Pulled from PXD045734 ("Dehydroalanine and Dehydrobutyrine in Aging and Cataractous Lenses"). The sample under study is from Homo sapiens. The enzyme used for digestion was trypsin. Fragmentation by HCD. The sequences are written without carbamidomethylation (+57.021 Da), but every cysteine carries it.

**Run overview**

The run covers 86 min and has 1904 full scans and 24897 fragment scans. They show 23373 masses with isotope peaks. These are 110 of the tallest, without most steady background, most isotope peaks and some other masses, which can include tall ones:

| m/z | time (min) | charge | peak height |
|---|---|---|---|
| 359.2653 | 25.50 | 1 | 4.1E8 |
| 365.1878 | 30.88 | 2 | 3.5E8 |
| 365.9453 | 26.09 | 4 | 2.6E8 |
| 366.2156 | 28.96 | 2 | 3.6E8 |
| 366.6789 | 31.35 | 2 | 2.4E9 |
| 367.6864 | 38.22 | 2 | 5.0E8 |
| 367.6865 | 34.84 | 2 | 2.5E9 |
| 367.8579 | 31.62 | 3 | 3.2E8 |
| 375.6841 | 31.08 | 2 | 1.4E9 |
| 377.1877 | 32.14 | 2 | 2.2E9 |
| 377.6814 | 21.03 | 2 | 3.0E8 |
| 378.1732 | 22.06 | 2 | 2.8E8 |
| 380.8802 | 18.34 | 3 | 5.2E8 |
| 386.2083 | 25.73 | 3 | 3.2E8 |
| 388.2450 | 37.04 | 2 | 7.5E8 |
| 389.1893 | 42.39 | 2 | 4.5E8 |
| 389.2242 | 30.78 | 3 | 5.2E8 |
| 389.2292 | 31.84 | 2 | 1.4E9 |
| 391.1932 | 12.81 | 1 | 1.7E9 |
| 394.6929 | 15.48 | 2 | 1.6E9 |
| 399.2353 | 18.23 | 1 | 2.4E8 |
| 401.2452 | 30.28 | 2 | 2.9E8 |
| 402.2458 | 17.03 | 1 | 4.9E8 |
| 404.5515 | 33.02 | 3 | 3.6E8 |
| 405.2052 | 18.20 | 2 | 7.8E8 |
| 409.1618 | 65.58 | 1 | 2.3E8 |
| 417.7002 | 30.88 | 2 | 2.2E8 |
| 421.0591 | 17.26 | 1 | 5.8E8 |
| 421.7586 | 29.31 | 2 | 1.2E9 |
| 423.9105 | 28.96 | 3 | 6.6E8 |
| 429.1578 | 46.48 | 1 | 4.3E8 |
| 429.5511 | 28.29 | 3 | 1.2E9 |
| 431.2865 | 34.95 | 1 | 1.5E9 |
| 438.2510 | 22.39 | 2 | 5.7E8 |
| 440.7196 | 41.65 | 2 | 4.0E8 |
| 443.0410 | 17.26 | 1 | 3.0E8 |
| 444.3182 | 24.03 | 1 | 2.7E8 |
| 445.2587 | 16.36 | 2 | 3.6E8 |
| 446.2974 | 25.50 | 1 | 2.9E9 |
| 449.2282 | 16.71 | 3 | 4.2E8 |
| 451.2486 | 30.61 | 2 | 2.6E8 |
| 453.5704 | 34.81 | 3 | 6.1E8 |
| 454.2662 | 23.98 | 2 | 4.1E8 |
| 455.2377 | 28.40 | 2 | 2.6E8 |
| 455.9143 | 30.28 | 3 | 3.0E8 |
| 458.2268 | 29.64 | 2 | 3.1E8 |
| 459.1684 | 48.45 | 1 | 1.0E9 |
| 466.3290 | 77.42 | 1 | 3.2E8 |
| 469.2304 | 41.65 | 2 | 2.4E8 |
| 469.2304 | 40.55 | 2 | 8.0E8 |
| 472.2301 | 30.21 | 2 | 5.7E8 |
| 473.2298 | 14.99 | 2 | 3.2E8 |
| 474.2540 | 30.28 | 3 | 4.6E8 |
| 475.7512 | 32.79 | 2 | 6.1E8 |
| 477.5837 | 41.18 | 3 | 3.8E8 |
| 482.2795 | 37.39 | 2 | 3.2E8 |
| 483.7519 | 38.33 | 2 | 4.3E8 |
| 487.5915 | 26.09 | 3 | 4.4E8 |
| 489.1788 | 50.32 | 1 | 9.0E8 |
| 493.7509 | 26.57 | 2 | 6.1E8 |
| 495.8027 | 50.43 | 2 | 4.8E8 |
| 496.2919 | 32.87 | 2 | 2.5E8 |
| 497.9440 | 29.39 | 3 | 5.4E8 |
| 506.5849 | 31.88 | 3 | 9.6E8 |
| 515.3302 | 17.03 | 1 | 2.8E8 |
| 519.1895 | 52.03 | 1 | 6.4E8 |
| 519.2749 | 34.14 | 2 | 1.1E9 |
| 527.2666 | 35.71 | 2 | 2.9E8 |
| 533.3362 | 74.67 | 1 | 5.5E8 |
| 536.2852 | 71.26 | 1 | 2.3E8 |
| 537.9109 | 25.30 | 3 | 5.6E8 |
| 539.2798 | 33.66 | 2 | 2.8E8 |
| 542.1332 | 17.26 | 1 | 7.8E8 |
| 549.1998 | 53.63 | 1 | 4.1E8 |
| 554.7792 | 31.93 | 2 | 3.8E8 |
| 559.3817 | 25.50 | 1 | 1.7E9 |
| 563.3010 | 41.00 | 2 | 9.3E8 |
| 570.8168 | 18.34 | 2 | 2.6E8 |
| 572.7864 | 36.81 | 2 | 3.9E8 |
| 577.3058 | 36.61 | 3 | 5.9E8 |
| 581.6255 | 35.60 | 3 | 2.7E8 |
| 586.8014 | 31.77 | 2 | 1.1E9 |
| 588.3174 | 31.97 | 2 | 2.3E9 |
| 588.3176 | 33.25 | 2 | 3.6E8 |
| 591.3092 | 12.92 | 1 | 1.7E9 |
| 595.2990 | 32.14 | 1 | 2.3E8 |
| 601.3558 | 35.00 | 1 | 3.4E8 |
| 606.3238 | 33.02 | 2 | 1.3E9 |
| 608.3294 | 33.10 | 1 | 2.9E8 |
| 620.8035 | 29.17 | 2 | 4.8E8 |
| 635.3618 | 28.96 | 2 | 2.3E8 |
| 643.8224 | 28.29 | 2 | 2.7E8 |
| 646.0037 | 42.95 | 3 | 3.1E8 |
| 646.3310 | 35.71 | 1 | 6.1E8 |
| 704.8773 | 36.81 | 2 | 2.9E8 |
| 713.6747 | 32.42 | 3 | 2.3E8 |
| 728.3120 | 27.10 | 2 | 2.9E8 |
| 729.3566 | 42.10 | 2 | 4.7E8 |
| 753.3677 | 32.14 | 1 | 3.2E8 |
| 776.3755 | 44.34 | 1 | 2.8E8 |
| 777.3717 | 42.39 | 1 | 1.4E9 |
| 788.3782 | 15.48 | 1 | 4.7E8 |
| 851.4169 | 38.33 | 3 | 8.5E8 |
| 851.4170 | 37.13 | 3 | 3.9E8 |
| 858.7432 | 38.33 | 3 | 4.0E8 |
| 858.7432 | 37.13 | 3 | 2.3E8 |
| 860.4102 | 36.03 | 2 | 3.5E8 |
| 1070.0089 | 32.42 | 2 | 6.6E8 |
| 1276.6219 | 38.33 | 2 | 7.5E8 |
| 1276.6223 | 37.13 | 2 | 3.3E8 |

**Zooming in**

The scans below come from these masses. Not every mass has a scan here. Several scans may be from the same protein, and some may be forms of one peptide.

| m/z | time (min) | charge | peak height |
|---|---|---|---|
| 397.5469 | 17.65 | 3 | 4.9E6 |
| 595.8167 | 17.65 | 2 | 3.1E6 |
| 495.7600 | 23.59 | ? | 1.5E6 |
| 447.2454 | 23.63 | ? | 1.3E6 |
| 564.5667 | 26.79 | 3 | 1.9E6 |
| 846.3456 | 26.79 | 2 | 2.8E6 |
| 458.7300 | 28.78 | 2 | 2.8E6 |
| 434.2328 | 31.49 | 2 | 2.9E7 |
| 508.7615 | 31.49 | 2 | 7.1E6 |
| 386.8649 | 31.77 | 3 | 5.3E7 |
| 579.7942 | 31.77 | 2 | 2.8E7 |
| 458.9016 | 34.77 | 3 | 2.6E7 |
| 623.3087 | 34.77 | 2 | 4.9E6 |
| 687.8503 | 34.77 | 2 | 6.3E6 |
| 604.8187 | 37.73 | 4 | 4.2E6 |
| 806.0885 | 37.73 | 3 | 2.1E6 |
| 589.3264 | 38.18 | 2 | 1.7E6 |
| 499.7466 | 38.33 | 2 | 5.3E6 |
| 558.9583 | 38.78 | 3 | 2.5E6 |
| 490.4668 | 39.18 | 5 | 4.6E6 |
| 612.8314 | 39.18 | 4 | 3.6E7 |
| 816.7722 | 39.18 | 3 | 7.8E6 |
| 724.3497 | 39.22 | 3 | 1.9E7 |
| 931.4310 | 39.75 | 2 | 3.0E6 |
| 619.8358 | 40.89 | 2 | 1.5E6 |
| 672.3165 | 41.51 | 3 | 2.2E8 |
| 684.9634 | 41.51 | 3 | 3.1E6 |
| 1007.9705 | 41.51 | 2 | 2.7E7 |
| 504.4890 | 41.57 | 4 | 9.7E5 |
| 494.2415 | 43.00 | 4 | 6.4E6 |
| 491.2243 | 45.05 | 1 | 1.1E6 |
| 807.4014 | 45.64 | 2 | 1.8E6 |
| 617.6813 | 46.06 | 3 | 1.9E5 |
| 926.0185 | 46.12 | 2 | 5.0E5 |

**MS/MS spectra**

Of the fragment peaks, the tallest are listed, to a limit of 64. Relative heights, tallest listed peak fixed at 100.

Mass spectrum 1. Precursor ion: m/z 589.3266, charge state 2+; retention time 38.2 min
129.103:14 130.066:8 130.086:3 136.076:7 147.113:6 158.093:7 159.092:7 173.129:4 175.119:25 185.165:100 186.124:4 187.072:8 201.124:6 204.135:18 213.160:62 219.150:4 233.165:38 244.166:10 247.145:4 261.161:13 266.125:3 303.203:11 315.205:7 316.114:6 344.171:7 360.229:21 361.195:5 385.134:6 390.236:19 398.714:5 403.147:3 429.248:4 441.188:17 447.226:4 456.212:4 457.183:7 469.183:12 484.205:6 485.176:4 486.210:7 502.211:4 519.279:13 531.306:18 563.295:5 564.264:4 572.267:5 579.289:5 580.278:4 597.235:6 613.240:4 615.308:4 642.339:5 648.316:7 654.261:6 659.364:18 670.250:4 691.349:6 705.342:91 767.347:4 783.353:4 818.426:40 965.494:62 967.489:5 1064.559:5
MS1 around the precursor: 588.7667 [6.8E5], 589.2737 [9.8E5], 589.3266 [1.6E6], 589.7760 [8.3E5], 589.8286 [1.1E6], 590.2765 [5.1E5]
Identified fragments: 147.113 (y1) | 204.135 (y2) | 303.203 (y3) | 390.236 (y4) | 519.279 (y5) | 648.316 (y6) | 705.342 (y7) | 818.426 (y8) | 965.494 (y9) | 1064.559 (y10) | 213.160 (b2) | 360.229 (b3) | 129.103 (y1-H2O) | 130.086 (y1-NH3) | 186.124 (y2-H2O) | 344.171 (y7-H2O++) | 185.165 (a2) | 187.072 (internal GE) | 219.150 (internal VF-CO) | 233.165 (internal FL-CO) | 247.145 (internal VF) | 261.161 (internal FL) | 316.114 (internal GEQ[Deamidated]) | 403.147 (internal GEQ[Deamidated]S) | 447.226 (internal FLGE)
Sequence: LVFLGEQ[Deamidated]SVGK, probability 99%
Protein: Ras-related protein Rab-6A (RAB6A, P20340) (or a close relative)

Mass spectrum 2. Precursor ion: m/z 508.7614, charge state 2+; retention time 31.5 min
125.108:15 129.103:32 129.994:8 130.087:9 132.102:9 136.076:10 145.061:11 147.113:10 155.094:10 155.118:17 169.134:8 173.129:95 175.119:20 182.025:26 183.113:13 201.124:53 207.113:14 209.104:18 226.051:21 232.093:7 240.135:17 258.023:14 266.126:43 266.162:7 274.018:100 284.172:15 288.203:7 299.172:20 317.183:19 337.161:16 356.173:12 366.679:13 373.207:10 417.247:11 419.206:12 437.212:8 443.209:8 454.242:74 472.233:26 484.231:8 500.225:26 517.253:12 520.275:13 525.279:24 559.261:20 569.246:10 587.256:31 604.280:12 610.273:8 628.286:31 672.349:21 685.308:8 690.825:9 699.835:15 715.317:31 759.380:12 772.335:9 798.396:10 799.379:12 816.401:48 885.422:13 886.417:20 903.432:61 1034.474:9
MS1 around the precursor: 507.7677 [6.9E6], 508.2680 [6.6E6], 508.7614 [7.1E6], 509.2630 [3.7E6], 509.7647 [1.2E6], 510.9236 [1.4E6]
Identified fragments: 132.102 (y1) | 317.183 (y3) | 454.242 (y4) | 525.279 (y5) | 672.349 (y6) | 759.380 (y7) | 816.401 (y8) | 903.432 (y9) | 201.124 (b2) | 885.422 (b9) | 299.172 (y3-H2O) | 437.212 (y4-NH3) | 798.396 (y8-H2O) | 799.379 (y8-NH3) | 183.113 (b2-H2O) | 240.135 (b3-H2O) | 173.129 (a2) | 232.093 (internal SGS) | 337.161 (internal AHQ) | 356.173 (internal FAH) | 484.231 (internal FAHQ)
Sequence: LSGSFAHQGL, probability 99%
Protein: Lens fiber membrane intrinsic protein (LIM2, P55344)

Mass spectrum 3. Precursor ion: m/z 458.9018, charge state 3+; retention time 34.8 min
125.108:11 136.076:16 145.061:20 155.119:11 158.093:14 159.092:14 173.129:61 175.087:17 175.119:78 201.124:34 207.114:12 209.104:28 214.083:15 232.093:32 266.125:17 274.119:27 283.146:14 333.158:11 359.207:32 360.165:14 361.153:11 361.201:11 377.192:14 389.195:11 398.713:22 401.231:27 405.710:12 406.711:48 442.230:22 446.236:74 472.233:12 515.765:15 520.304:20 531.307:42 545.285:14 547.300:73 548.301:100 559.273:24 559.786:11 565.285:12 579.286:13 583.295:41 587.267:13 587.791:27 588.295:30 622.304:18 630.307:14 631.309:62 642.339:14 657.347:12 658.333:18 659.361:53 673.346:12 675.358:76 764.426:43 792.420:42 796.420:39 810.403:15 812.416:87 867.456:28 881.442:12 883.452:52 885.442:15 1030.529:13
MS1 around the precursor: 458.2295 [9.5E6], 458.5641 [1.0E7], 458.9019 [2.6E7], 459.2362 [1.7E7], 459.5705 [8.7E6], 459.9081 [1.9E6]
Relative to scan 2, the neutral mass is about 358.18 Da heavier. Recurring here: that scan's b2. Moved by the same mass: that scan's y3 to 675.358 (y5 here), y4 to 812.416 (y6 here), y5 to 883.452 (y7 here), y6 to 1030.529 (y8 here).
Identified fragments: 175.119 (y1) | 377.192 (y2) | 547.300 (y4) | 675.358 (y5) | 812.416 (y6) | 406.711 (y6++) | 883.452 (y7) | 442.230 (y7++) | 1030.529 (y8) | 515.765 (y8++) | 587.791 (y10++) | 631.309 (y11++) | 201.124 (b2) | 158.093 (y1-NH3) | 360.165 (y2-NH3) | 658.333 (y5-NH3) | 579.286 (y10-NH3++) | 622.304 (y11-H2O++) | 173.129 (a2) | 145.061 (internal SG) | 209.104 (internal AH) | 214.083 (internal SGS-H2O) | 232.093 (internal SGS) | 266.125 (internal HQ) | 159.092 (imm W) | 588.295 (y10++ iso1)
Sequence: LSGSFAHQGLW[Oxidation]R, probability 75%
Protein: Lens fiber membrane intrinsic protein (LIM2, P55344), if the peptide is right

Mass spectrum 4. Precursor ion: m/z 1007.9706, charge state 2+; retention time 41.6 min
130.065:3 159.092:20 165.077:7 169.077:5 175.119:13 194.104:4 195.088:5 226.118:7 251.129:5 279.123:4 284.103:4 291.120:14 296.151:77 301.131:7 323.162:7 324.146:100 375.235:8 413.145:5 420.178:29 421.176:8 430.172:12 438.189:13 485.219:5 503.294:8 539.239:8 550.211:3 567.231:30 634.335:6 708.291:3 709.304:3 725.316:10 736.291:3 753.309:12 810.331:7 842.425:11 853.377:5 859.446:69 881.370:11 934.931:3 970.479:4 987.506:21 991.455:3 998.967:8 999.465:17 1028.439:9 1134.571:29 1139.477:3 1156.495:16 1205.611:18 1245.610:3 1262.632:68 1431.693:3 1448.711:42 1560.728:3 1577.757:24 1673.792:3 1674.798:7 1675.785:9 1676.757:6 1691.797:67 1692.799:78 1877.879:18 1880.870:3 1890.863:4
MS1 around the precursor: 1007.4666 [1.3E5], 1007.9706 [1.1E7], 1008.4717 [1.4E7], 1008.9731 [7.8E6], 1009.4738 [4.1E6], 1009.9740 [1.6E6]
Identified fragments: 175.119 (y1) | 375.235 (y3) | 503.294 (y4) | 634.335 (y5) | 859.446 (y7) | 987.506 (y8) | 1134.571 (y9) | 1205.611 (y10) | 1262.632 (y11) | 1448.711 (y12) | 1577.757 (y13) | 1691.797 (y14) | 1877.879 (y15) | 324.146 (b2) | 438.189 (b3) | 567.231 (b4) | 753.309 (b5) | 810.331 (b6) | 881.370 (b7) | 1028.439 (b8) | 1156.495 (b9) | 842.425 (y7-NH3) | 970.479 (y8-NH3) | 1245.610 (y11-NH3) | 1431.693 (y12-NH3) | 1560.728 (y13-NH3) | 1673.792 (y14-H2O) | 420.178 (b3-H2O) | 736.291 (b5-NH3) | 1139.477 (b9-NH3) | 296.151 (a2) | 539.239 (a4) | 725.316 (a5) | 853.377 (a7) | 998.967 (p-H2O++) | 999.465 (p-NH3++) | 226.118 (internal QP) | 301.131 (internal WN) | 430.172 (internal WNE) | 485.219 (internal QPQM) | 159.092 (imm W) | 1692.799 (y14 iso1)
Sequence: HWNEWGAFQPQMQSLR, probability 99%
Protein: Beta-crystallin B1 (CRYBB1, P53674)

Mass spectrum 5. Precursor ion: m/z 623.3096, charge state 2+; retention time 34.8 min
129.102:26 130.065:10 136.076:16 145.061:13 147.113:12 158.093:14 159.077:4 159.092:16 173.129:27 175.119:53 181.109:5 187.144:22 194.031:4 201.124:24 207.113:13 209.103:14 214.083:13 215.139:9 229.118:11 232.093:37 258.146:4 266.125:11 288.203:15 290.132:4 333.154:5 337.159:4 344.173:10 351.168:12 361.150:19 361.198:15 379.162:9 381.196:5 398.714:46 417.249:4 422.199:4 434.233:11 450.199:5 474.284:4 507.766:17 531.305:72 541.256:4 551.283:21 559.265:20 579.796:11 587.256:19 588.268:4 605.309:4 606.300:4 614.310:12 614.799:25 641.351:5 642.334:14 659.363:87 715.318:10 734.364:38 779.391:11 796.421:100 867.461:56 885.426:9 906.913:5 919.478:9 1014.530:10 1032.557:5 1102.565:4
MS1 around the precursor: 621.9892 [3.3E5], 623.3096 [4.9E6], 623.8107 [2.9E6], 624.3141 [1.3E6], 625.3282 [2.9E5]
Identified fragments: 175.119 (y1) | 361.198 (y2) | 474.284 (y3) | 531.305 (y4) | 659.363 (y5) | 796.421 (y6) | 398.714 (y6++) | 867.461 (y7) | 434.233 (y7++) | 1014.530 (y8) | 507.766 (y8++) | 551.283 (y9++) | 579.796 (y10++) | 145.061 (b2) | 232.093 (b3) | 379.162 (b4) | 450.199 (b5) | 587.256 (b6) | 715.318 (b7) | 885.426 (b9) | 158.093 (y1-NH3) | 344.173 (y2-NH3) | 642.334 (y5-NH3) | 779.391 (y6-NH3) | 214.083 (b3-H2O) | 361.150 (b4-H2O) | 351.168 (a4) | 559.265 (a6) | 614.310 (p-H2O++) | 614.799 (p-NH3++) | 181.109 (internal AH-CO) | 209.103 (internal AH) | 266.125 (internal HQ) | 159.092 (imm W)
Sequence: SGSFAHQGLWR, probability 99%
Protein: Lens fiber membrane intrinsic protein (LIM2, P55344)

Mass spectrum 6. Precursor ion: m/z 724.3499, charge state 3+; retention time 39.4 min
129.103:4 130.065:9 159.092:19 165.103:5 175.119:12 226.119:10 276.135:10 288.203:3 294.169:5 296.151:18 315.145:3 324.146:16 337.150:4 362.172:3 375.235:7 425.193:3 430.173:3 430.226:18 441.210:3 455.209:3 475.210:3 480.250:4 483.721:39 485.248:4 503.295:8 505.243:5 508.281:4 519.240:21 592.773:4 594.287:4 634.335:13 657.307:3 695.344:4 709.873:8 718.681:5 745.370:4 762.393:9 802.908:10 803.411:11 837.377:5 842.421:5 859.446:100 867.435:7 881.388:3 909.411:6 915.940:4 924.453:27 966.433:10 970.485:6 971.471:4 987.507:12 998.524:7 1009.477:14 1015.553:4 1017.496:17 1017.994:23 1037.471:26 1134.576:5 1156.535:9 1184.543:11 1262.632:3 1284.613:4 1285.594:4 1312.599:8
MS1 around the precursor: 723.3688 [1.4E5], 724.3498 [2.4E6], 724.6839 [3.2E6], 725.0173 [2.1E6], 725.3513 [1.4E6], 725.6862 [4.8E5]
Relative to scan 4, this peptide measures about 156.10 Da heavier. Shared peaks include that scan's y1, y3, y4, y5, y7, y8, y9 and y11. Moved by the same mass: scan 4's b2 to 480.250 (b3 here), b3 to 594.287 (b4 here), b5 to 909.411 (b6 here), b6 to 966.433 (b7 here), b7 to 1037.471 (b8 here).
Identified fragments: 175.119 (y1) | 288.203 (y2) | 375.235 (y3) | 503.295 (y4) | 634.335 (y5) | 762.393 (y6) | 859.446 (y7) | 430.226 (y7++) | 987.507 (y8) | 1134.576 (y9) | 1262.632 (y11) | 294.169 (b2) | 480.250 (b3) | 594.287 (b4) | 362.172 (b5++) | 909.411 (b6) | 455.209 (b6++) | 966.433 (b7) | 483.721 (b7++) | 1037.471 (b8) | 519.240 (b8++) | 1184.543 (b9) | 592.773 (b9++) | 1312.599 (b10) | 745.370 (y6-NH3) | 842.421 (y7-NH3) | 970.485 (y8-NH3) | 485.248 (y8-H2O++) | 475.210 (b7-NH3++) | 1009.477 (a8) | 718.681 (p-NH3+++) | 226.119 (internal QP) | 276.135 (internal FQ) | 296.151 (internal HW-CO) | 315.145 (internal WGA) | 324.146 (internal HW) | 430.173 (internal WNE) | 159.092 (imm W)
Sequence: RHWNEWGAFQPQMQSLR, probability 99%
Protein: Beta-crystallin B1 (CRYBB1, P53674)

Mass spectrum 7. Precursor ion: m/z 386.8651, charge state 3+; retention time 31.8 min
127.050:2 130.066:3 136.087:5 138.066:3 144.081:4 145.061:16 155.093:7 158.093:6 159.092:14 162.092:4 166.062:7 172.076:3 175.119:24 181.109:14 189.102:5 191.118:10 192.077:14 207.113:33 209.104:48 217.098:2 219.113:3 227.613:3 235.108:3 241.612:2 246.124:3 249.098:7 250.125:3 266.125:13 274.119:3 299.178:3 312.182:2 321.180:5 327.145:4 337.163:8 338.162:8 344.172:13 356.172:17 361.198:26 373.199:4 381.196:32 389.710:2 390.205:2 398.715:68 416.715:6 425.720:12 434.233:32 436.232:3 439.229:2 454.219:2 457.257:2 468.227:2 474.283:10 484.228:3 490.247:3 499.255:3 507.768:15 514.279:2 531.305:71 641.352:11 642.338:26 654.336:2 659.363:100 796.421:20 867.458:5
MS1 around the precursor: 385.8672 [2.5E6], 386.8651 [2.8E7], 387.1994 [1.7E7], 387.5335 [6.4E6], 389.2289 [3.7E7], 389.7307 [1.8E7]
Compared with scan 5, this peptide measures about 87.03 Da lighter. The peaks in common include scan 5's y3, y4, y5, y6, y6++, y7, y7++ and y8++. Shifted by that mass: scan 5's b3 to 145.061 (b2 here).
Identified fragments: 175.119 (y1) | 361.198 (y2) | 474.283 (y3) | 531.305 (y4) | 659.363 (y5) | 796.421 (y6) | 398.715 (y6++) | 867.458 (y7) | 434.233 (y7++) | 507.768 (y8++) | 145.061 (b2) | 158.093 (y1-NH3) | 344.172 (y2-NH3) | 457.257 (y3-NH3) | 514.279 (y4-NH3) | 642.338 (y5-NH3) | 390.205 (y6-NH3++) | 425.720 (y7-NH3++) | 499.255 (y8-NH3++) | 127.050 (b2-H2O) | 274.119 (b3-H2O) | 241.612 (b5-H2O++) | 484.228 (b9-NH3++) | 181.109 (internal AH-CO) | 191.118 (internal FA-CO) | 207.113 (internal SF-CO) | 209.104 (internal AH) | 217.098 (internal SF-H2O) | 219.113 (internal FA) | 235.108 (internal SF) | 266.125 (internal HQ) | 337.163 (internal AHQ) | 356.172 (internal FAH) | 436.232 (internal HQGL) | 159.092 (imm W)
Sequence: GSFAHQGLWR, probability 99%
Protein: Lens fiber membrane intrinsic protein (LIM2, P55344)

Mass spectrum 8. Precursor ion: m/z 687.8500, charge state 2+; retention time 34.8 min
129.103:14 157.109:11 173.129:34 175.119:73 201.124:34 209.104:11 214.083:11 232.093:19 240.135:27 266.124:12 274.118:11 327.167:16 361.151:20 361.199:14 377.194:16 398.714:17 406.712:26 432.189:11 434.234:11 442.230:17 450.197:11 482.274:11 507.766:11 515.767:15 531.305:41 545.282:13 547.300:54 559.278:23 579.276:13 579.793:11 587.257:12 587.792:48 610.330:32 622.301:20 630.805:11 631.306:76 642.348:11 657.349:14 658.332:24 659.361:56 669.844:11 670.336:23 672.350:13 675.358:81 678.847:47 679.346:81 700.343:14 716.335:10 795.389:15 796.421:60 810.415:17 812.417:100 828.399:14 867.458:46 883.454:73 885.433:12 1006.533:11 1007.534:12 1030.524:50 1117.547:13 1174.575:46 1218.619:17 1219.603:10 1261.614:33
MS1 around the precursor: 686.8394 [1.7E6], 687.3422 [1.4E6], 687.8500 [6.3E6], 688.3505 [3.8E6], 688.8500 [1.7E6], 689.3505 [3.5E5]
Compared with scan 2, the neutral mass is about 358.18 Da heavier. The peaks in common include that scan's b2. Moved by the same mass: that scan's y3 to 675.358 (y5 here), y4 to 812.417 (y6 here), y5 to 883.454 (y7 here), y6 to 1030.524 (y8 here), y7 to 1117.547 (y9 here).
Identified fragments: 175.119 (y1) | 377.194 (y2) | 547.300 (y4) | 675.358 (y5) | 812.417 (y6) | 406.712 (y6++) | 883.454 (y7) | 442.230 (y7++) | 1030.524 (y8) | 515.767 (y8++) | 1117.547 (y9) | 559.278 (y9++) | 1174.575 (y10) | 587.792 (y10++) | 1261.614 (y11) | 631.306 (y11++) | 201.124 (b2) | 700.343 (b7) | 828.399 (b8) | 157.109 (y1-H2O) | 658.332 (y5-NH3) | 795.389 (y6-NH3) | 579.276 (y10-NH3++) | 622.301 (y11-H2O++) | 240.135 (b3-H2O) | 327.167 (b4-H2O) | 173.129 (a2) | 672.350 (a7) | 678.847 (p-H2O++) | 209.104 (internal AH) | 214.083 (internal SGS-H2O) | 232.093 (internal SGS) | 266.124 (internal HQ)
Sequence: LSGSFAHQGLW[Oxidation]R, probability 70%
Protein: Lens fiber membrane intrinsic protein (LIM2, P55344), if the peptide is right

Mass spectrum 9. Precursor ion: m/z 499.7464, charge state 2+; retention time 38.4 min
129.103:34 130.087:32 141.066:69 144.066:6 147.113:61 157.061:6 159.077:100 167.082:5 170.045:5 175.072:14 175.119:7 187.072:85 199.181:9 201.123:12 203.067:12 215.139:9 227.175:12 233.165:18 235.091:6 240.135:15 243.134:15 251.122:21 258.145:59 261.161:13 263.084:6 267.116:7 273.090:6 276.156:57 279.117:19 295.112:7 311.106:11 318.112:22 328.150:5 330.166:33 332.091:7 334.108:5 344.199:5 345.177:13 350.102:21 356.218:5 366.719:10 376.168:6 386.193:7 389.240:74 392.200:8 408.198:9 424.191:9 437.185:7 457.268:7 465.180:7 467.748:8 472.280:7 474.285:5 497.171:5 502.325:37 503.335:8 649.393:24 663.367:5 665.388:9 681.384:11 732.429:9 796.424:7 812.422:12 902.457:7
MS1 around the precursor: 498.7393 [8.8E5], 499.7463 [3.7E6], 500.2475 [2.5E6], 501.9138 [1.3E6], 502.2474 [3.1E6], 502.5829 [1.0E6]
Identified fragments: 147.113 (y1) | 276.156 (y2) | 389.240 (y3) | 502.325 (y4) | 649.393 (y5) | 812.422 (y6) | 187.072 (b2) | 350.102 (b3) | 497.171 (b4) | 129.103 (y1-H2O) | 130.087 (y1-NH3) | 258.145 (y2-H2O) | 332.091 (b3-H2O) | 159.077 (a2) | 199.181 (internal IL-CO) | 215.139 (internal LE-CO) | 227.175 (internal IL) | 233.165 (internal FI-CO) | 243.134 (internal LE) | 261.161 (internal FI) | 311.106 (internal M[Dioxidation]F) | 356.218 (internal ILE) | 424.191 (internal M[Dioxidation]FI)
Sequence: GEM[Dioxidation]FILEK, probability 90%
Protein: Beta-crystallin B1 (CRYBB1, P53674)

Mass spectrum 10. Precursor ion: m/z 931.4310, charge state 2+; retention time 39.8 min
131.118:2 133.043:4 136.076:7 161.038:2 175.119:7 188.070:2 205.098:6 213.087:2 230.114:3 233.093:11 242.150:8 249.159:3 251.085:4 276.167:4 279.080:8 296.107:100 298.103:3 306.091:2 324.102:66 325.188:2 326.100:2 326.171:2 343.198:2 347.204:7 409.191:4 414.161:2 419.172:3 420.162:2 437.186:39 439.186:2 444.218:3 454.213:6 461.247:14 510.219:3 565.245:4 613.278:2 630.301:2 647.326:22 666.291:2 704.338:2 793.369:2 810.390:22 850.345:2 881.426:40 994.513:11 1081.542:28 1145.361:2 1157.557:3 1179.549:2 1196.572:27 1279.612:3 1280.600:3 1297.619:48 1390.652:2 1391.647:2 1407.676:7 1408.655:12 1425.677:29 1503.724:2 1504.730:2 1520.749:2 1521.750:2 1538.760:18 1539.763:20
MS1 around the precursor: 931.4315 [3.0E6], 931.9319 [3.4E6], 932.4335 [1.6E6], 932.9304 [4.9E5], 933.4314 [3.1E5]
Identified fragments: 175.119 (y1) | 276.167 (y2) | 347.204 (y3) | 461.247 (y4) | 647.326 (y5) | 810.390 (y6) | 881.426 (y7) | 994.513 (y8) | 1081.542 (y9) | 1196.572 (y10) | 1297.619 (y11) | 1425.677 (y12) | 1538.760 (y13) | 324.102 (b2) | 437.186 (b3) | 565.245 (b4) | 666.291 (b5) | 444.218 (y4-NH3) | 630.301 (y5-NH3) | 793.369 (y6-NH3) | 1179.549 (y10-NH3) | 1279.612 (y11-H2O) | 1280.600 (y11-NH3) | 1407.676 (y12-H2O) | 1408.655 (y12-NH3) | 704.338 (y12-H2O++) | 1520.749 (y13-H2O) | 306.091 (b2-H2O) | 419.172 (b3-H2O) | 850.345 (b7-H2O) | 133.043 (a1) | 296.107 (a2) | 409.191 (a3) | 230.114 (internal QT) | 242.150 (internal LQ) | 325.188 (internal LQT-H2O) | 343.198 (internal LQT) | 136.076 (imm Y) | 1521.750 (y13-H2O iso1) | 1539.763 (y13 iso1)
Sequence: CYLQTDSIAYWNATR, probability 99%
Protein: Lens fiber membrane intrinsic protein (LIM2, P55344)

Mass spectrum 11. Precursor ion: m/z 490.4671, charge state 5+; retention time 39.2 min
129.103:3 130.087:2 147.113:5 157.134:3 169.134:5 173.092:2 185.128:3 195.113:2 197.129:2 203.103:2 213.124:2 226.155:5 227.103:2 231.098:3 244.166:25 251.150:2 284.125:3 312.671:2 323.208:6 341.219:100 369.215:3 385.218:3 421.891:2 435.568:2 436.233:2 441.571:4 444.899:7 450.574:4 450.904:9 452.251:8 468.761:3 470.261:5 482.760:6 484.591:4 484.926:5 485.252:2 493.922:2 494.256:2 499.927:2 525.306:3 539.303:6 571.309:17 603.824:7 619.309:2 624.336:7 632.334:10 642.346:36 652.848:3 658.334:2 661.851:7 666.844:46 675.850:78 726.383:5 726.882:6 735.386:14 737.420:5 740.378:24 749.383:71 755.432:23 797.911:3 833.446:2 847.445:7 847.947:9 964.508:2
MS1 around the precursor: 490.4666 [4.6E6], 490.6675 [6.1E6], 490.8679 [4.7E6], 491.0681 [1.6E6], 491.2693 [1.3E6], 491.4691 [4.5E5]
Identified fragments: 147.113 (y1) | 244.166 (y2) | 341.219 (y3) | 470.261 (y4) | 571.309 (y5) | 642.346 (y6) | 755.432 (y7) | 385.218 (b3) | 964.508 (b7) | 482.760 (b7++) | 539.303 (b8++) | 603.824 (b9++) | 632.334 (b10++) | 421.891 (b10+++) | 675.850 (b11++) | 450.904 (b11+++) | 749.383 (b12++) | 499.927 (b12+++) | 797.911 (b13++) | 847.445 (b14++) | 129.103 (y1-H2O) | 130.087 (y1-NH3) | 226.155 (y2-H2O) | 323.208 (y3-H2O) | 452.251 (y4-H2O) | 312.671 (y6-H2O++) | 737.420 (y7-H2O) | 369.215 (y7-H2O++) | 666.844 (b11-H2O++) | 740.378 (b12-H2O++) | 157.134 (internal LA-CO) | 169.134 (internal PV-CO) | 173.092 (internal AT) | 185.128 (internal LA) | 195.113 (internal PP) | 197.129 (internal PV) | 203.103 (internal TE-CO) | 227.103 (internal EP) | 231.098 (internal TE) | 251.150 (internal HL) | 847.947 (b14++ iso1)
Sequence: LRDKQWHLEGSFPVLATEPPK, probability 99%
Protein: Beta-crystallin B1 (CRYBB1, P53674)

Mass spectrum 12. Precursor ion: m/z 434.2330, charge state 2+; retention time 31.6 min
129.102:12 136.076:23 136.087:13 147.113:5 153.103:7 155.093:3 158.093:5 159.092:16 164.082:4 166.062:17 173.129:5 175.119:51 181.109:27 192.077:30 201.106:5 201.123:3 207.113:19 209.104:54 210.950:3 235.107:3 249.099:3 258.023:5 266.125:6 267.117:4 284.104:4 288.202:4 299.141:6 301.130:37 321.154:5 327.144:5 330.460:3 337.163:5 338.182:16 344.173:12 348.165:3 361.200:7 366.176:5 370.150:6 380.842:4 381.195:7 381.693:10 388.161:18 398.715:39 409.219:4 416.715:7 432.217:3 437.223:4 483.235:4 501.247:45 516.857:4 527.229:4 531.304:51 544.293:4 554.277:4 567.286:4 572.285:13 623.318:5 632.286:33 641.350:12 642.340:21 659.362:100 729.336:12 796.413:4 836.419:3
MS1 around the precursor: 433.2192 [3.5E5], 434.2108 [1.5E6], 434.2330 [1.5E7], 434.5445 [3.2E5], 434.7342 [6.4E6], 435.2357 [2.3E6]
Compared with scan 7, this peptide measures about 291.12 Da lighter. The peaks in common include that scan's y1, y2, y4, y5 and y6++.
Identified fragments: 175.119 (y1) | 361.200 (y2) | 531.304 (y4) | 659.362 (y5) | 398.715 (y6++) | 209.104 (b2) | 337.163 (b3) | 158.093 (y1-NH3) | 344.173 (y2-NH3) | 642.340 (y5-NH3) | 181.109 (a2) | 266.125 (internal HQ) | 159.092 (imm W)
Sequence: AHQGLWR, probability 98%
Protein: Lens fiber membrane intrinsic protein (LIM2, P55344)

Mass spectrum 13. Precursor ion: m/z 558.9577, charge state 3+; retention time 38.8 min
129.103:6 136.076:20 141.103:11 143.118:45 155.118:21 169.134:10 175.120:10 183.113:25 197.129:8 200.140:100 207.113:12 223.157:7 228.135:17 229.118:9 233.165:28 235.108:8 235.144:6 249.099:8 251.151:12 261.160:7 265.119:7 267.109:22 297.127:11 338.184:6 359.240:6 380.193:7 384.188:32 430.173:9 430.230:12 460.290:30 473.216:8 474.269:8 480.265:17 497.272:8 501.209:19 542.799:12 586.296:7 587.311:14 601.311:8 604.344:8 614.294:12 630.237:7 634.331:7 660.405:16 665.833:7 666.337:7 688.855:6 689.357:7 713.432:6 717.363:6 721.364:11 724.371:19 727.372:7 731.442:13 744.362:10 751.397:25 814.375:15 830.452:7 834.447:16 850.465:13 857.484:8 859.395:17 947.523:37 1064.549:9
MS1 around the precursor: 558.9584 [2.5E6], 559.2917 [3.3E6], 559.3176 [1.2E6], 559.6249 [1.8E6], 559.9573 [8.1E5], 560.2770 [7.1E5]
Identified fragments: 384.188 (y3) | 497.272 (y4) | 634.331 (y5) | 721.364 (y6) | 834.447 (y7) | 947.523 (y8) | 474.269 (y8++) | 542.799 (y9++) | 688.855 (y11++) | 724.371 (y12++) | 228.135 (b2) | 229.118 (y2-H2O) | 200.140 (a2) | 338.184 (internal LSH) | 380.193 (internal EHI) | 430.173 (internal YEH) | 501.209 (internal AYEH) | 136.076 (imm Y) | 689.357 (y11++ iso1)
Sequence: NIAYEHILSHLHEV, probability 99%
Protein: Carbonic anhydrase 14 (CA14, Q9ULX7)

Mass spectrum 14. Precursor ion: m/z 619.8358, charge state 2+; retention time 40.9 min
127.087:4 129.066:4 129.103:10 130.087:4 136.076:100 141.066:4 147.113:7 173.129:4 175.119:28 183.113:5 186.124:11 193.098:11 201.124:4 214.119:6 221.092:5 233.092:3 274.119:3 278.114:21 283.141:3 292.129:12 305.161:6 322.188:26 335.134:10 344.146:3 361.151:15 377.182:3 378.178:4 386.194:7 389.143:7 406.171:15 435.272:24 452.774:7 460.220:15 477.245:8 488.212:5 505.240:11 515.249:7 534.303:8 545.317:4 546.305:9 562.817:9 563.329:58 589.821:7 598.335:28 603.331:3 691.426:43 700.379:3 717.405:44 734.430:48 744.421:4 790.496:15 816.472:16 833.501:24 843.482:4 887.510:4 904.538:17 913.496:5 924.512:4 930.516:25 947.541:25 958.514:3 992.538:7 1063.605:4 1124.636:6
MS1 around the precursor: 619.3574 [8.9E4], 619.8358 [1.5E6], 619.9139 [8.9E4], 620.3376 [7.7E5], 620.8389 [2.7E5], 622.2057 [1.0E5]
Identified fragments: 175.119 (y1) | 322.188 (y2) | 435.272 (y3) | 563.329 (y4) | 734.430 (y5) | 833.501 (y6) | 947.541 (y7) | 129.066 (b2) | 292.129 (b3) | 406.171 (b4) | 505.240 (b5) | 305.161 (y2-NH3) | 545.317 (y4-H2O) | 546.305 (y4-NH3) | 717.405 (y5-NH3) | 816.472 (y6-NH3) | 930.516 (y7-NH3) | 274.119 (b3-H2O) | 389.143 (b4-NH3) | 488.212 (b5-NH3) | 378.178 (a4) | 477.245 (a5) | 186.124 (internal NV-CO) | 193.098 (internal GY-CO) | 214.119 (internal NV) | 221.092 (internal GY) | 278.114 (internal YN) | 335.134 (internal GYN) | 377.182 (internal YNV) | 136.076 (imm Y)
Sequence: AGYNVK[Carbamyl]QLFR, probability 90%
Protein: Ras-related protein Rab-6A (RAB6A, P20340) (or a close relative)

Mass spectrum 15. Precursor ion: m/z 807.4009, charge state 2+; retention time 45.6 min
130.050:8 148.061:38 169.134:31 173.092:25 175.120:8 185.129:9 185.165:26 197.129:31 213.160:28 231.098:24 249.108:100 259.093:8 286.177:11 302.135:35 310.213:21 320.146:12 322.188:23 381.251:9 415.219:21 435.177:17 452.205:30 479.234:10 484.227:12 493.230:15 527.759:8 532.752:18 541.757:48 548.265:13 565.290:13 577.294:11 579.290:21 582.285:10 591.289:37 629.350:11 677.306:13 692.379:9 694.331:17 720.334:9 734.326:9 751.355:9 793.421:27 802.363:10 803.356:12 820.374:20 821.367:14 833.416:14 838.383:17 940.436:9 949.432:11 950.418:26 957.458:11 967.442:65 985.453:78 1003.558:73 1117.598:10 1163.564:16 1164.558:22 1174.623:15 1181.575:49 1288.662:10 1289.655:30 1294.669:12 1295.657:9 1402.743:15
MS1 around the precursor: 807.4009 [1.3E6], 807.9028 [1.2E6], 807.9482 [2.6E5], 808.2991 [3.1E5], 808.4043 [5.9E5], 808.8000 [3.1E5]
Identified fragments: 148.061 (y1) | 249.108 (y2) | 320.146 (y3) | 629.350 (y6) | 452.205 (b3) | 565.290 (b4) | 694.331 (b5) | 751.355 (b6) | 838.383 (b7) | 985.453 (b8) | 493.230 (b8++) | 541.757 (b9++) | 1181.575 (b10) | 591.289 (b10++) | 1294.669 (b11) | 130.050 (y1-H2O) | 231.098 (y2-H2O) | 302.135 (y3-H2O) | 415.219 (y4-H2O) | 435.177 (b3-NH3) | 548.265 (b4-NH3) | 677.306 (b5-NH3) | 734.326 (b6-NH3) | 820.374 (b7-H2O) | 821.367 (b7-NH3) | 967.442 (b8-H2O) | 484.227 (b8-H2O++) | 532.752 (b9-H2O++) | 1163.564 (b10-H2O) | 1164.558 (b10-NH3) | 582.285 (b10-H2O++) | 957.458 (a8) | 169.134 (internal PV-CO) | 173.092 (internal AT) | 185.129 (internal LA) | 185.165 (internal VL-CO) | 197.129 (internal PV) | 213.160 (internal VL) | 286.177 (internal LAT) | 310.213 (internal PVL) | 381.251 (internal PVLA)
Sequence: QWHLEGSFPVLATE, probability 99%
Protein: Beta-crystallin B1 (CRYBB1, P53674)

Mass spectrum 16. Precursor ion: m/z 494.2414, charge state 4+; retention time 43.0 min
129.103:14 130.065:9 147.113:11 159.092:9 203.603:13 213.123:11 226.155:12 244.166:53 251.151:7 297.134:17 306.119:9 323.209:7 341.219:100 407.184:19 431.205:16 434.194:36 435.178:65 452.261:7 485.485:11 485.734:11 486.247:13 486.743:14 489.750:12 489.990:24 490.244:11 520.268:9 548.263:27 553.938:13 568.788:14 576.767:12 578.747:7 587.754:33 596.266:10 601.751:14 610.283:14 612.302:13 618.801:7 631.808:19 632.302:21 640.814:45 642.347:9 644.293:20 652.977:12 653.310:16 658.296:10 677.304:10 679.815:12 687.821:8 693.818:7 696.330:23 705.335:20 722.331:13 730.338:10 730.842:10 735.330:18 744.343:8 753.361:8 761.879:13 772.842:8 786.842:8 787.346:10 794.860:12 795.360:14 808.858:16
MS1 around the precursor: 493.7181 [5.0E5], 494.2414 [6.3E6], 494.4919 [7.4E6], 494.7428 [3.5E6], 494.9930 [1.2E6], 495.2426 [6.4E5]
Against scan 11, the neutral mass is about 474.36 Da lighter. Shared peaks include that scan's y1, y2 and y3.
Identified fragments: 147.113 (y1) | 244.166 (y2) | 341.219 (y3) | 568.788 (y10++) | 612.302 (y11++) | 640.814 (y12++) | 705.335 (y13++) | 761.879 (y14++) | 553.938 (y15+++) | 129.103 (y1-H2O) | 226.155 (y2-H2O) | 323.209 (y3-H2O) | 486.247 (y9-H2O++) | 486.743 (y9-NH3++) | 631.808 (y12-H2O++) | 632.302 (y12-NH3++) | 696.330 (y13-H2O++) | 753.361 (y14-NH3++) | 297.134 (b2-H2O) | 434.194 (b3-H2O) | 435.178 (b3-NH3) | 548.263 (b4-NH3) | 677.304 (b5-NH3) | 808.858 (b14-NH3++) | 489.990 (p-NH3++++) | 251.151 (internal HL) | 159.092 (imm W) | 490.244 (p-NH3++++ iso1)
Sequence: QWHLEGSFPVLATEPPK + a calcium ion in place of two protons (+37.947 Da) (site open), probability 90%
Protein: Beta-crystallin B1 (CRYBB1, P53674)

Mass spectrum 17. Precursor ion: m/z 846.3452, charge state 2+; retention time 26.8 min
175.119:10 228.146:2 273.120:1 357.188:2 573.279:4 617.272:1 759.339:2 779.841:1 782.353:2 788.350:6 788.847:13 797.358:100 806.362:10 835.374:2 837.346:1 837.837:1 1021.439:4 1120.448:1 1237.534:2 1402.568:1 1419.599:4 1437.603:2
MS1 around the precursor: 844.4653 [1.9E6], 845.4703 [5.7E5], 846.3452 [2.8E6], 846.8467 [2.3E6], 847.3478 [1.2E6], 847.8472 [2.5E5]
Identified fragments: 175.119 (y1) | 835.374 (y7) | 1021.439 (y9) | 228.146 (b2) | 357.188 (b3) | 273.120 (y2-NH3) | 1237.534 (y11-H3PO4) | 1437.603 (y13-H3PO4) | 573.279 (b5-H3PO4) | 759.339 (b7-H3PO4) | 1120.448 (b10-H3PO4) | 617.272 (b11-H3PO4++) | 1419.599 (b13-H3PO4) | 797.358 (p-H3PO4++) | 837.346 (p-H2O++) | 837.837 (p-NH3++)
Sequence: RAEFS[Phospho]GECSNLADR, probability 98%
Protein: Beta-crystallin B1 (CRYBB1, P53674)

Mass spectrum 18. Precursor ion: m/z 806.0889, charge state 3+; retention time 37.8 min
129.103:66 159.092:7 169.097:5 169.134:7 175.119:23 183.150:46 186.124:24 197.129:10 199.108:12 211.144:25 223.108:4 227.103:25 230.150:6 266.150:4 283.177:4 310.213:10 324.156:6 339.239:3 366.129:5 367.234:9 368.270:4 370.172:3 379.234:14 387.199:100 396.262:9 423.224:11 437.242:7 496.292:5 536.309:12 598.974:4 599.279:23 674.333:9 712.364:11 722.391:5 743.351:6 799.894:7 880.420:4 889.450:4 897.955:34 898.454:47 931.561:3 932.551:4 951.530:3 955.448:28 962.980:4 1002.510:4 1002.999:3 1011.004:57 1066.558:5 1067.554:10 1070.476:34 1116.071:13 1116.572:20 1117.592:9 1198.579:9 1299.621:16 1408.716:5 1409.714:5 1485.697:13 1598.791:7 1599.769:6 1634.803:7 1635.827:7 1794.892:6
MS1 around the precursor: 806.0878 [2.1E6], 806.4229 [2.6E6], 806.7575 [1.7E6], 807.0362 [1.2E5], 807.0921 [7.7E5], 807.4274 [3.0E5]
Identified fragments: 175.119 (y1) | 387.199 (y3) | 599.279 (y5) | 712.364 (y6) | 955.448 (y9) | 1070.476 (y10) | 1198.579 (y11) | 1299.621 (y12) | 1485.697 (y13) | 743.351 (y13++) | 1598.791 (y14) | 799.894 (y14++) | 1794.892 (y16) | 897.955 (y16++) | 1011.004 (y18++) | 1067.554 (y19++) | 1116.071 (y20++) | 186.124 (b2) | 283.177 (b3) | 396.262 (b4) | 931.561 (b9) | 370.172 (y3-NH3) | 880.420 (y8-H2O) | 889.450 (y16-NH3++) | 169.097 (b2-NH3) | 266.150 (b3-NH3) | 379.234 (b4-NH3) | 169.134 (internal PV-CO) | 183.150 (internal PL-CO) | 197.129 (internal PV) | 199.108 (internal PE-CO) | 211.144 (internal PL) | 227.103 (internal PE) | 230.150 (internal TK) | 310.213 (internal PVL) | 324.156 (internal PEP) | 339.239 (internal KPL) | 423.224 (internal PEPV) | 437.242 (internal PLPE) | 496.292 (internal PVLW) | 536.309 (internal PEPVL) | 722.391 (internal PEPVLW) | 159.092 (imm W) | 898.454 (y16++ iso1) | 1116.572 (y20++ iso1)
Sequence: GKPLPEPVLWTKDGGELPDPDR, probability 99%
Protein: Cell adhesion molecule 2 (CADM2, Q8N3J6)

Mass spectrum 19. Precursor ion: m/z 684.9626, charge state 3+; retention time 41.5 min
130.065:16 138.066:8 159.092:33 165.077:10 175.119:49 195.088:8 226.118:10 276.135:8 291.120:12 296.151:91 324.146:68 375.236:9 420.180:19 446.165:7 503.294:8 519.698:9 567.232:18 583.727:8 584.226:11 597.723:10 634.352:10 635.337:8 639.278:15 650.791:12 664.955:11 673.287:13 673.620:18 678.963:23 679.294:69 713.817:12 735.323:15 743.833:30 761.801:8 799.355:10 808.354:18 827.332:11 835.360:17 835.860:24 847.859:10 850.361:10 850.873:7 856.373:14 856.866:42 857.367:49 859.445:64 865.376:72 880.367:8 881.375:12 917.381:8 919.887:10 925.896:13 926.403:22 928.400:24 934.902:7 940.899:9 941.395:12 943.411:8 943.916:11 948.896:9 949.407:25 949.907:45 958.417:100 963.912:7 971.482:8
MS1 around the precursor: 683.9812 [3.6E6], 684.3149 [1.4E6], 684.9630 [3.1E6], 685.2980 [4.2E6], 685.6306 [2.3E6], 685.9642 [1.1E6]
Identified fragments: none
Sequence: none found

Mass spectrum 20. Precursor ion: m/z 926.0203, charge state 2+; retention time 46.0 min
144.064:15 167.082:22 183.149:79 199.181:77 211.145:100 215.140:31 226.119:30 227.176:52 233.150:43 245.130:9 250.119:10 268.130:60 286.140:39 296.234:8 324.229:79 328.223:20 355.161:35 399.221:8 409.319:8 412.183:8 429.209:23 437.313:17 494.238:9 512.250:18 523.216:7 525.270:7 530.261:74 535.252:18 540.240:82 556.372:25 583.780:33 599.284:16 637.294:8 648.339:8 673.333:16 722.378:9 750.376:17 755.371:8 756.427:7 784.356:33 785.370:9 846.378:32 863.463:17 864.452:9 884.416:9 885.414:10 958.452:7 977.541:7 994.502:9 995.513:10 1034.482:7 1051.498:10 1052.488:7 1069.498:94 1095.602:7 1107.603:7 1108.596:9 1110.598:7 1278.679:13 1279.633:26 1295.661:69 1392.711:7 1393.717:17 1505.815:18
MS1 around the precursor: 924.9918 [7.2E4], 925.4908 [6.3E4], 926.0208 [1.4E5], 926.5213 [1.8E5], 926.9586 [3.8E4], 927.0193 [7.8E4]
Identified fragments: 233.150 (y2) | 556.372 (y5) | 1095.602 (y10) | 227.176 (b2) | 324.229 (b3) | 756.427 (b7) | 1110.598 (b10) | 1295.661 (b12) | 1392.711 (b13) | 1505.815 (b14) | 215.140 (y2-H2O) | 328.223 (y3-H2O) | 199.181 (a2) | 296.234 (a3) | 268.130 (internal PST-H2O) | 286.140 (internal PST) | 355.161 (internal PQE) | 399.221 (internal IPST) | 412.183 (internal PQEG) | 437.313 (internal PLIL) | 530.261 (internal PSTPF) | 540.240 (internal PQEGQ) | 599.284 (internal PFPQE) | 637.294 (internal PQEGQP)
Sequence: IIPSTPFPQEGQPLILT, probability 99%
Protein: Cell adhesion molecule 2 (CADM2, Q8N3J6)

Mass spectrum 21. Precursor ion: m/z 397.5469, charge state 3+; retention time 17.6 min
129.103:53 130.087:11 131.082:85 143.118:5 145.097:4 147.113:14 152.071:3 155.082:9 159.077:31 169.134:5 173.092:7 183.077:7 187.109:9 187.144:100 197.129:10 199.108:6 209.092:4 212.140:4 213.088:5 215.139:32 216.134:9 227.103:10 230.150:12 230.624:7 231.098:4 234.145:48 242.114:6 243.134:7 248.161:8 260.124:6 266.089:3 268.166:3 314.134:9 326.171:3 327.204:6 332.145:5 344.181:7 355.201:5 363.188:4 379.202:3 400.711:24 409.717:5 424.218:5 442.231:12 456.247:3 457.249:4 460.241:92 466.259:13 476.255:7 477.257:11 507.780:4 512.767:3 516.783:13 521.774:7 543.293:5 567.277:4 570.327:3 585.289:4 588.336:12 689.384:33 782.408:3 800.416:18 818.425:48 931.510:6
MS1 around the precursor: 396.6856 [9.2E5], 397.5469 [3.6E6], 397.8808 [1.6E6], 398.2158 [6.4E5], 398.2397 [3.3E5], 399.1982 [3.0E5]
Identified fragments: 147.113 (y1) | 234.145 (y2) | 363.188 (y3) | 460.241 (y4) | 230.624 (y4++) | 588.336 (y5) | 689.384 (y6) | 818.425 (y7) | 409.717 (y7++) | 931.510 (y8) | 466.259 (y8++) | 516.783 (y9++) | 159.077 (b2) | 260.124 (b3) | 129.103 (y1-H2O) | 130.087 (y1-NH3) | 216.134 (y2-H2O) | 173.092 (y3-H2O++) | 442.231 (y4-H2O) | 570.327 (y5-H2O) | 800.416 (y7-H2O) | 400.711 (y7-H2O++) | 457.249 (y8-H2O++) | 507.780 (y9-H2O++) | 543.293 (y10-H2O++) | 242.114 (b3-H2O) | 355.201 (b4-H2O) | 585.289 (b6-H2O) | 131.082 (a2) | 187.144 (internal TL-CO) | 197.129 (internal TL-H2O) | 199.108 (internal PE-CO) | 209.092 (internal PE-H2O) | 212.140 (internal TK-H2O) | 213.088 (internal ET-H2O) | 215.139 (internal TL) | 227.103 (internal PE) | 230.150 (internal TK) | 231.098 (internal ET) | 243.134 (internal LE) | 314.134 (internal PES) | 326.171 (internal TLE-H2O) | 327.204 (internal TKP) | 344.181 (internal TLE) | 456.247 (internal ETKP)
Sequence: SATLETKPESK, probability 99%
Protein: Interferon gamma receptor 1 (IFNGR1, P15260)

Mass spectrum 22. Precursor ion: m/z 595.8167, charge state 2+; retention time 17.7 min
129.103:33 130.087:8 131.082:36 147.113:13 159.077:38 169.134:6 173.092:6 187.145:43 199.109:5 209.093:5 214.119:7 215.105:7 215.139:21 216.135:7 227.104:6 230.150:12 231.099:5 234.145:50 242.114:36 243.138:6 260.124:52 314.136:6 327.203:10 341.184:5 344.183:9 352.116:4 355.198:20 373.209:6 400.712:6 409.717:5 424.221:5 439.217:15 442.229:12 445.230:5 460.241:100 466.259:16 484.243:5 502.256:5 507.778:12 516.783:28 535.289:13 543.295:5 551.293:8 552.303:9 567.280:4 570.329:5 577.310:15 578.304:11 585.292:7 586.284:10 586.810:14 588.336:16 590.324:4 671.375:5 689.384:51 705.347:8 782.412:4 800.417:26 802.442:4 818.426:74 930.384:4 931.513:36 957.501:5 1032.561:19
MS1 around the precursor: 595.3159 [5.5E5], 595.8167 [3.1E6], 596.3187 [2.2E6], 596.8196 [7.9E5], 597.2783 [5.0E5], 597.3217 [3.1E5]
Same neutral mass as scan 21, at another charge and at about the same time. Recurring here: scan 21's y4, y5, y6, y7, y7++, y8, y8++ and y9++.
Identified fragments: 147.113 (y1) | 234.145 (y2) | 460.241 (y4) | 588.336 (y5) | 689.384 (y6) | 818.426 (y7) | 409.717 (y7++) | 931.513 (y8) | 466.259 (y8++) | 1032.561 (y9) | 516.783 (y9++) | 552.303 (y10++) | 159.077 (b2) | 260.124 (b3) | 373.209 (b4) | 502.256 (b5) | 129.103 (y1-H2O) | 130.087 (y1-NH3) | 216.135 (y2-H2O) | 442.229 (y4-H2O) | 570.329 (y5-H2O) | 671.375 (y6-H2O) | 800.417 (y7-H2O) | 400.712 (y7-H2O++) | 507.778 (y9-H2O++) | 543.295 (y10-H2O++) | 242.114 (b3-H2O) | 355.198 (b4-H2O) | 484.243 (b5-H2O) | 585.292 (b6-H2O) | 131.082 (a2) | 586.810 (p-H2O++) | 173.092 (internal AT) | 187.145 (internal TL-CO) | 199.109 (internal PE-CO) | 209.093 (internal PE-H2O) | 215.139 (internal TL) | 227.104 (internal PE) | 230.150 (internal TK) | 231.099 (internal ET) | 314.136 (internal PES) | 327.203 (internal TKP) | 344.183 (internal TLE) | 445.230 (internal TLET)
Sequence: SATLETKPESK, probability 99%
Protein: Interferon gamma receptor 1 (IFNGR1, P15260)

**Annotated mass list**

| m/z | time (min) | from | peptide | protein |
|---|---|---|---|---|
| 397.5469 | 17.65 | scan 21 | SATLETKPESK | IFNGR1 |
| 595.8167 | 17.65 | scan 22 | SATLETKPESK | IFNGR1 |
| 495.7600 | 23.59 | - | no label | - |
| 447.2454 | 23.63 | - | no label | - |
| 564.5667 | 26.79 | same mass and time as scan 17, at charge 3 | RAEFS[Phospho]GECSNLADR | CRYBB1 |
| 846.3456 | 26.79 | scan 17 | RAEFS[Phospho]GECSNLADR | CRYBB1 |
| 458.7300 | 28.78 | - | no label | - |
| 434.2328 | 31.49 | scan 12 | AHQGLWR | LIM2 |
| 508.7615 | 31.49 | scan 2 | LSGSFAHQGL | LIM2 |
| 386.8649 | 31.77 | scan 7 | GSFAHQGLWR | LIM2 |
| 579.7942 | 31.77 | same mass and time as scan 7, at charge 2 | GSFAHQGLWR | LIM2 |
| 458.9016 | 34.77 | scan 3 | LSGSFAHQGLW[Oxidation]R (uncertain) | LIM2, if the peptide is right |
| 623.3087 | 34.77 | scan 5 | SGSFAHQGLWR | LIM2 |
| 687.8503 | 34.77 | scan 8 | LSGSFAHQGLW[Oxidation]R (uncertain) | LIM2, if the peptide is right |
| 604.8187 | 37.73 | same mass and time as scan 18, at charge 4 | GKPLPEPVLWTKDGGELPDPDR | CADM2 |
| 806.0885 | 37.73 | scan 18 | GKPLPEPVLWTKDGGELPDPDR | CADM2 |
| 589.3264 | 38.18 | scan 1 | LVFLGEQ[Deamidated]SVGK | RAB6A (or a close relative) |
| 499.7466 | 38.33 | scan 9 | GEM[Dioxidation]FILEK | CRYBB1 |
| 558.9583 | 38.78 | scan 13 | NIAYEHILSHLHEV | CA14 |
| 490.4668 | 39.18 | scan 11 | LRDKQWHLEGSFPVLATEPPK | CRYBB1 |
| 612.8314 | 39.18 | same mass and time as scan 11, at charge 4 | LRDKQWHLEGSFPVLATEPPK | CRYBB1 |
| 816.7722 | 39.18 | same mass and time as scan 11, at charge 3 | LRDKQWHLEGSFPVLATEPPK | CRYBB1 |
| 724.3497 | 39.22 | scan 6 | RHWNEWGAFQPQMQSLR | CRYBB1 |
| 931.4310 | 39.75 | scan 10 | CYLQTDSIAYWNATR | LIM2 |
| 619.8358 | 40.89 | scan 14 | AGYNVK[Carbamyl]QLFR | RAB6A (or a close relative) |
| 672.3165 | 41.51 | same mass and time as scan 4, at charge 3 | HWNEWGAFQPQMQSLR | CRYBB1 |
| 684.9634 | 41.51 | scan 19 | no label | - |
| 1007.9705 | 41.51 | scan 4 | HWNEWGAFQPQMQSLR | CRYBB1 |
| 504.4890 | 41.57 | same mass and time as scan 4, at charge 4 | HWNEWGAFQPQMQSLR | CRYBB1 |
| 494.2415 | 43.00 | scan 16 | QWHLEGSFPVLATEPPK + a calcium ion in place of two protons (+37.947 Da) (site open) | CRYBB1 |
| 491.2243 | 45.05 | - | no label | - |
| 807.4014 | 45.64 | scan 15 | QWHLEGSFPVLATE | CRYBB1 |
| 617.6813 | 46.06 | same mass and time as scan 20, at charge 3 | IIPSTPFPQEGQPLILT | CADM2 |
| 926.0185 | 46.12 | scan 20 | IIPSTPFPQEGQPLILT | CADM2 |

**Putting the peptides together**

- Scans 1 and 14: 2 peptides of Ras-related protein Rab-6A (RAB6A, P20340). These scans cover residues 16-26 and 159-168 of its 208 residues. Each could also come from a close relative.
- Scans 2, 5, 7, 10 and 12: 5 peptides of Lens fiber membrane intrinsic protein (LIM2, P55344). These scans cover residues 33-44 and 51-65 of its 173 residues. Scans 3 and 8 may belong here too.
- Scans 4, 6, 9, 11, 15, 16 and 17: 7 peptides of Beta-crystallin B1 (CRYBB1, P53674). These scans cover residues 73-86, 111-118, 214-230 and 232-252 of its 252 residues.
- Scans 18 and 20: 2 peptides of Cell adhesion molecule 2 (CADM2, Q8N3J6). These scans cover residues 231-247 and 252-273 of its 435 residues.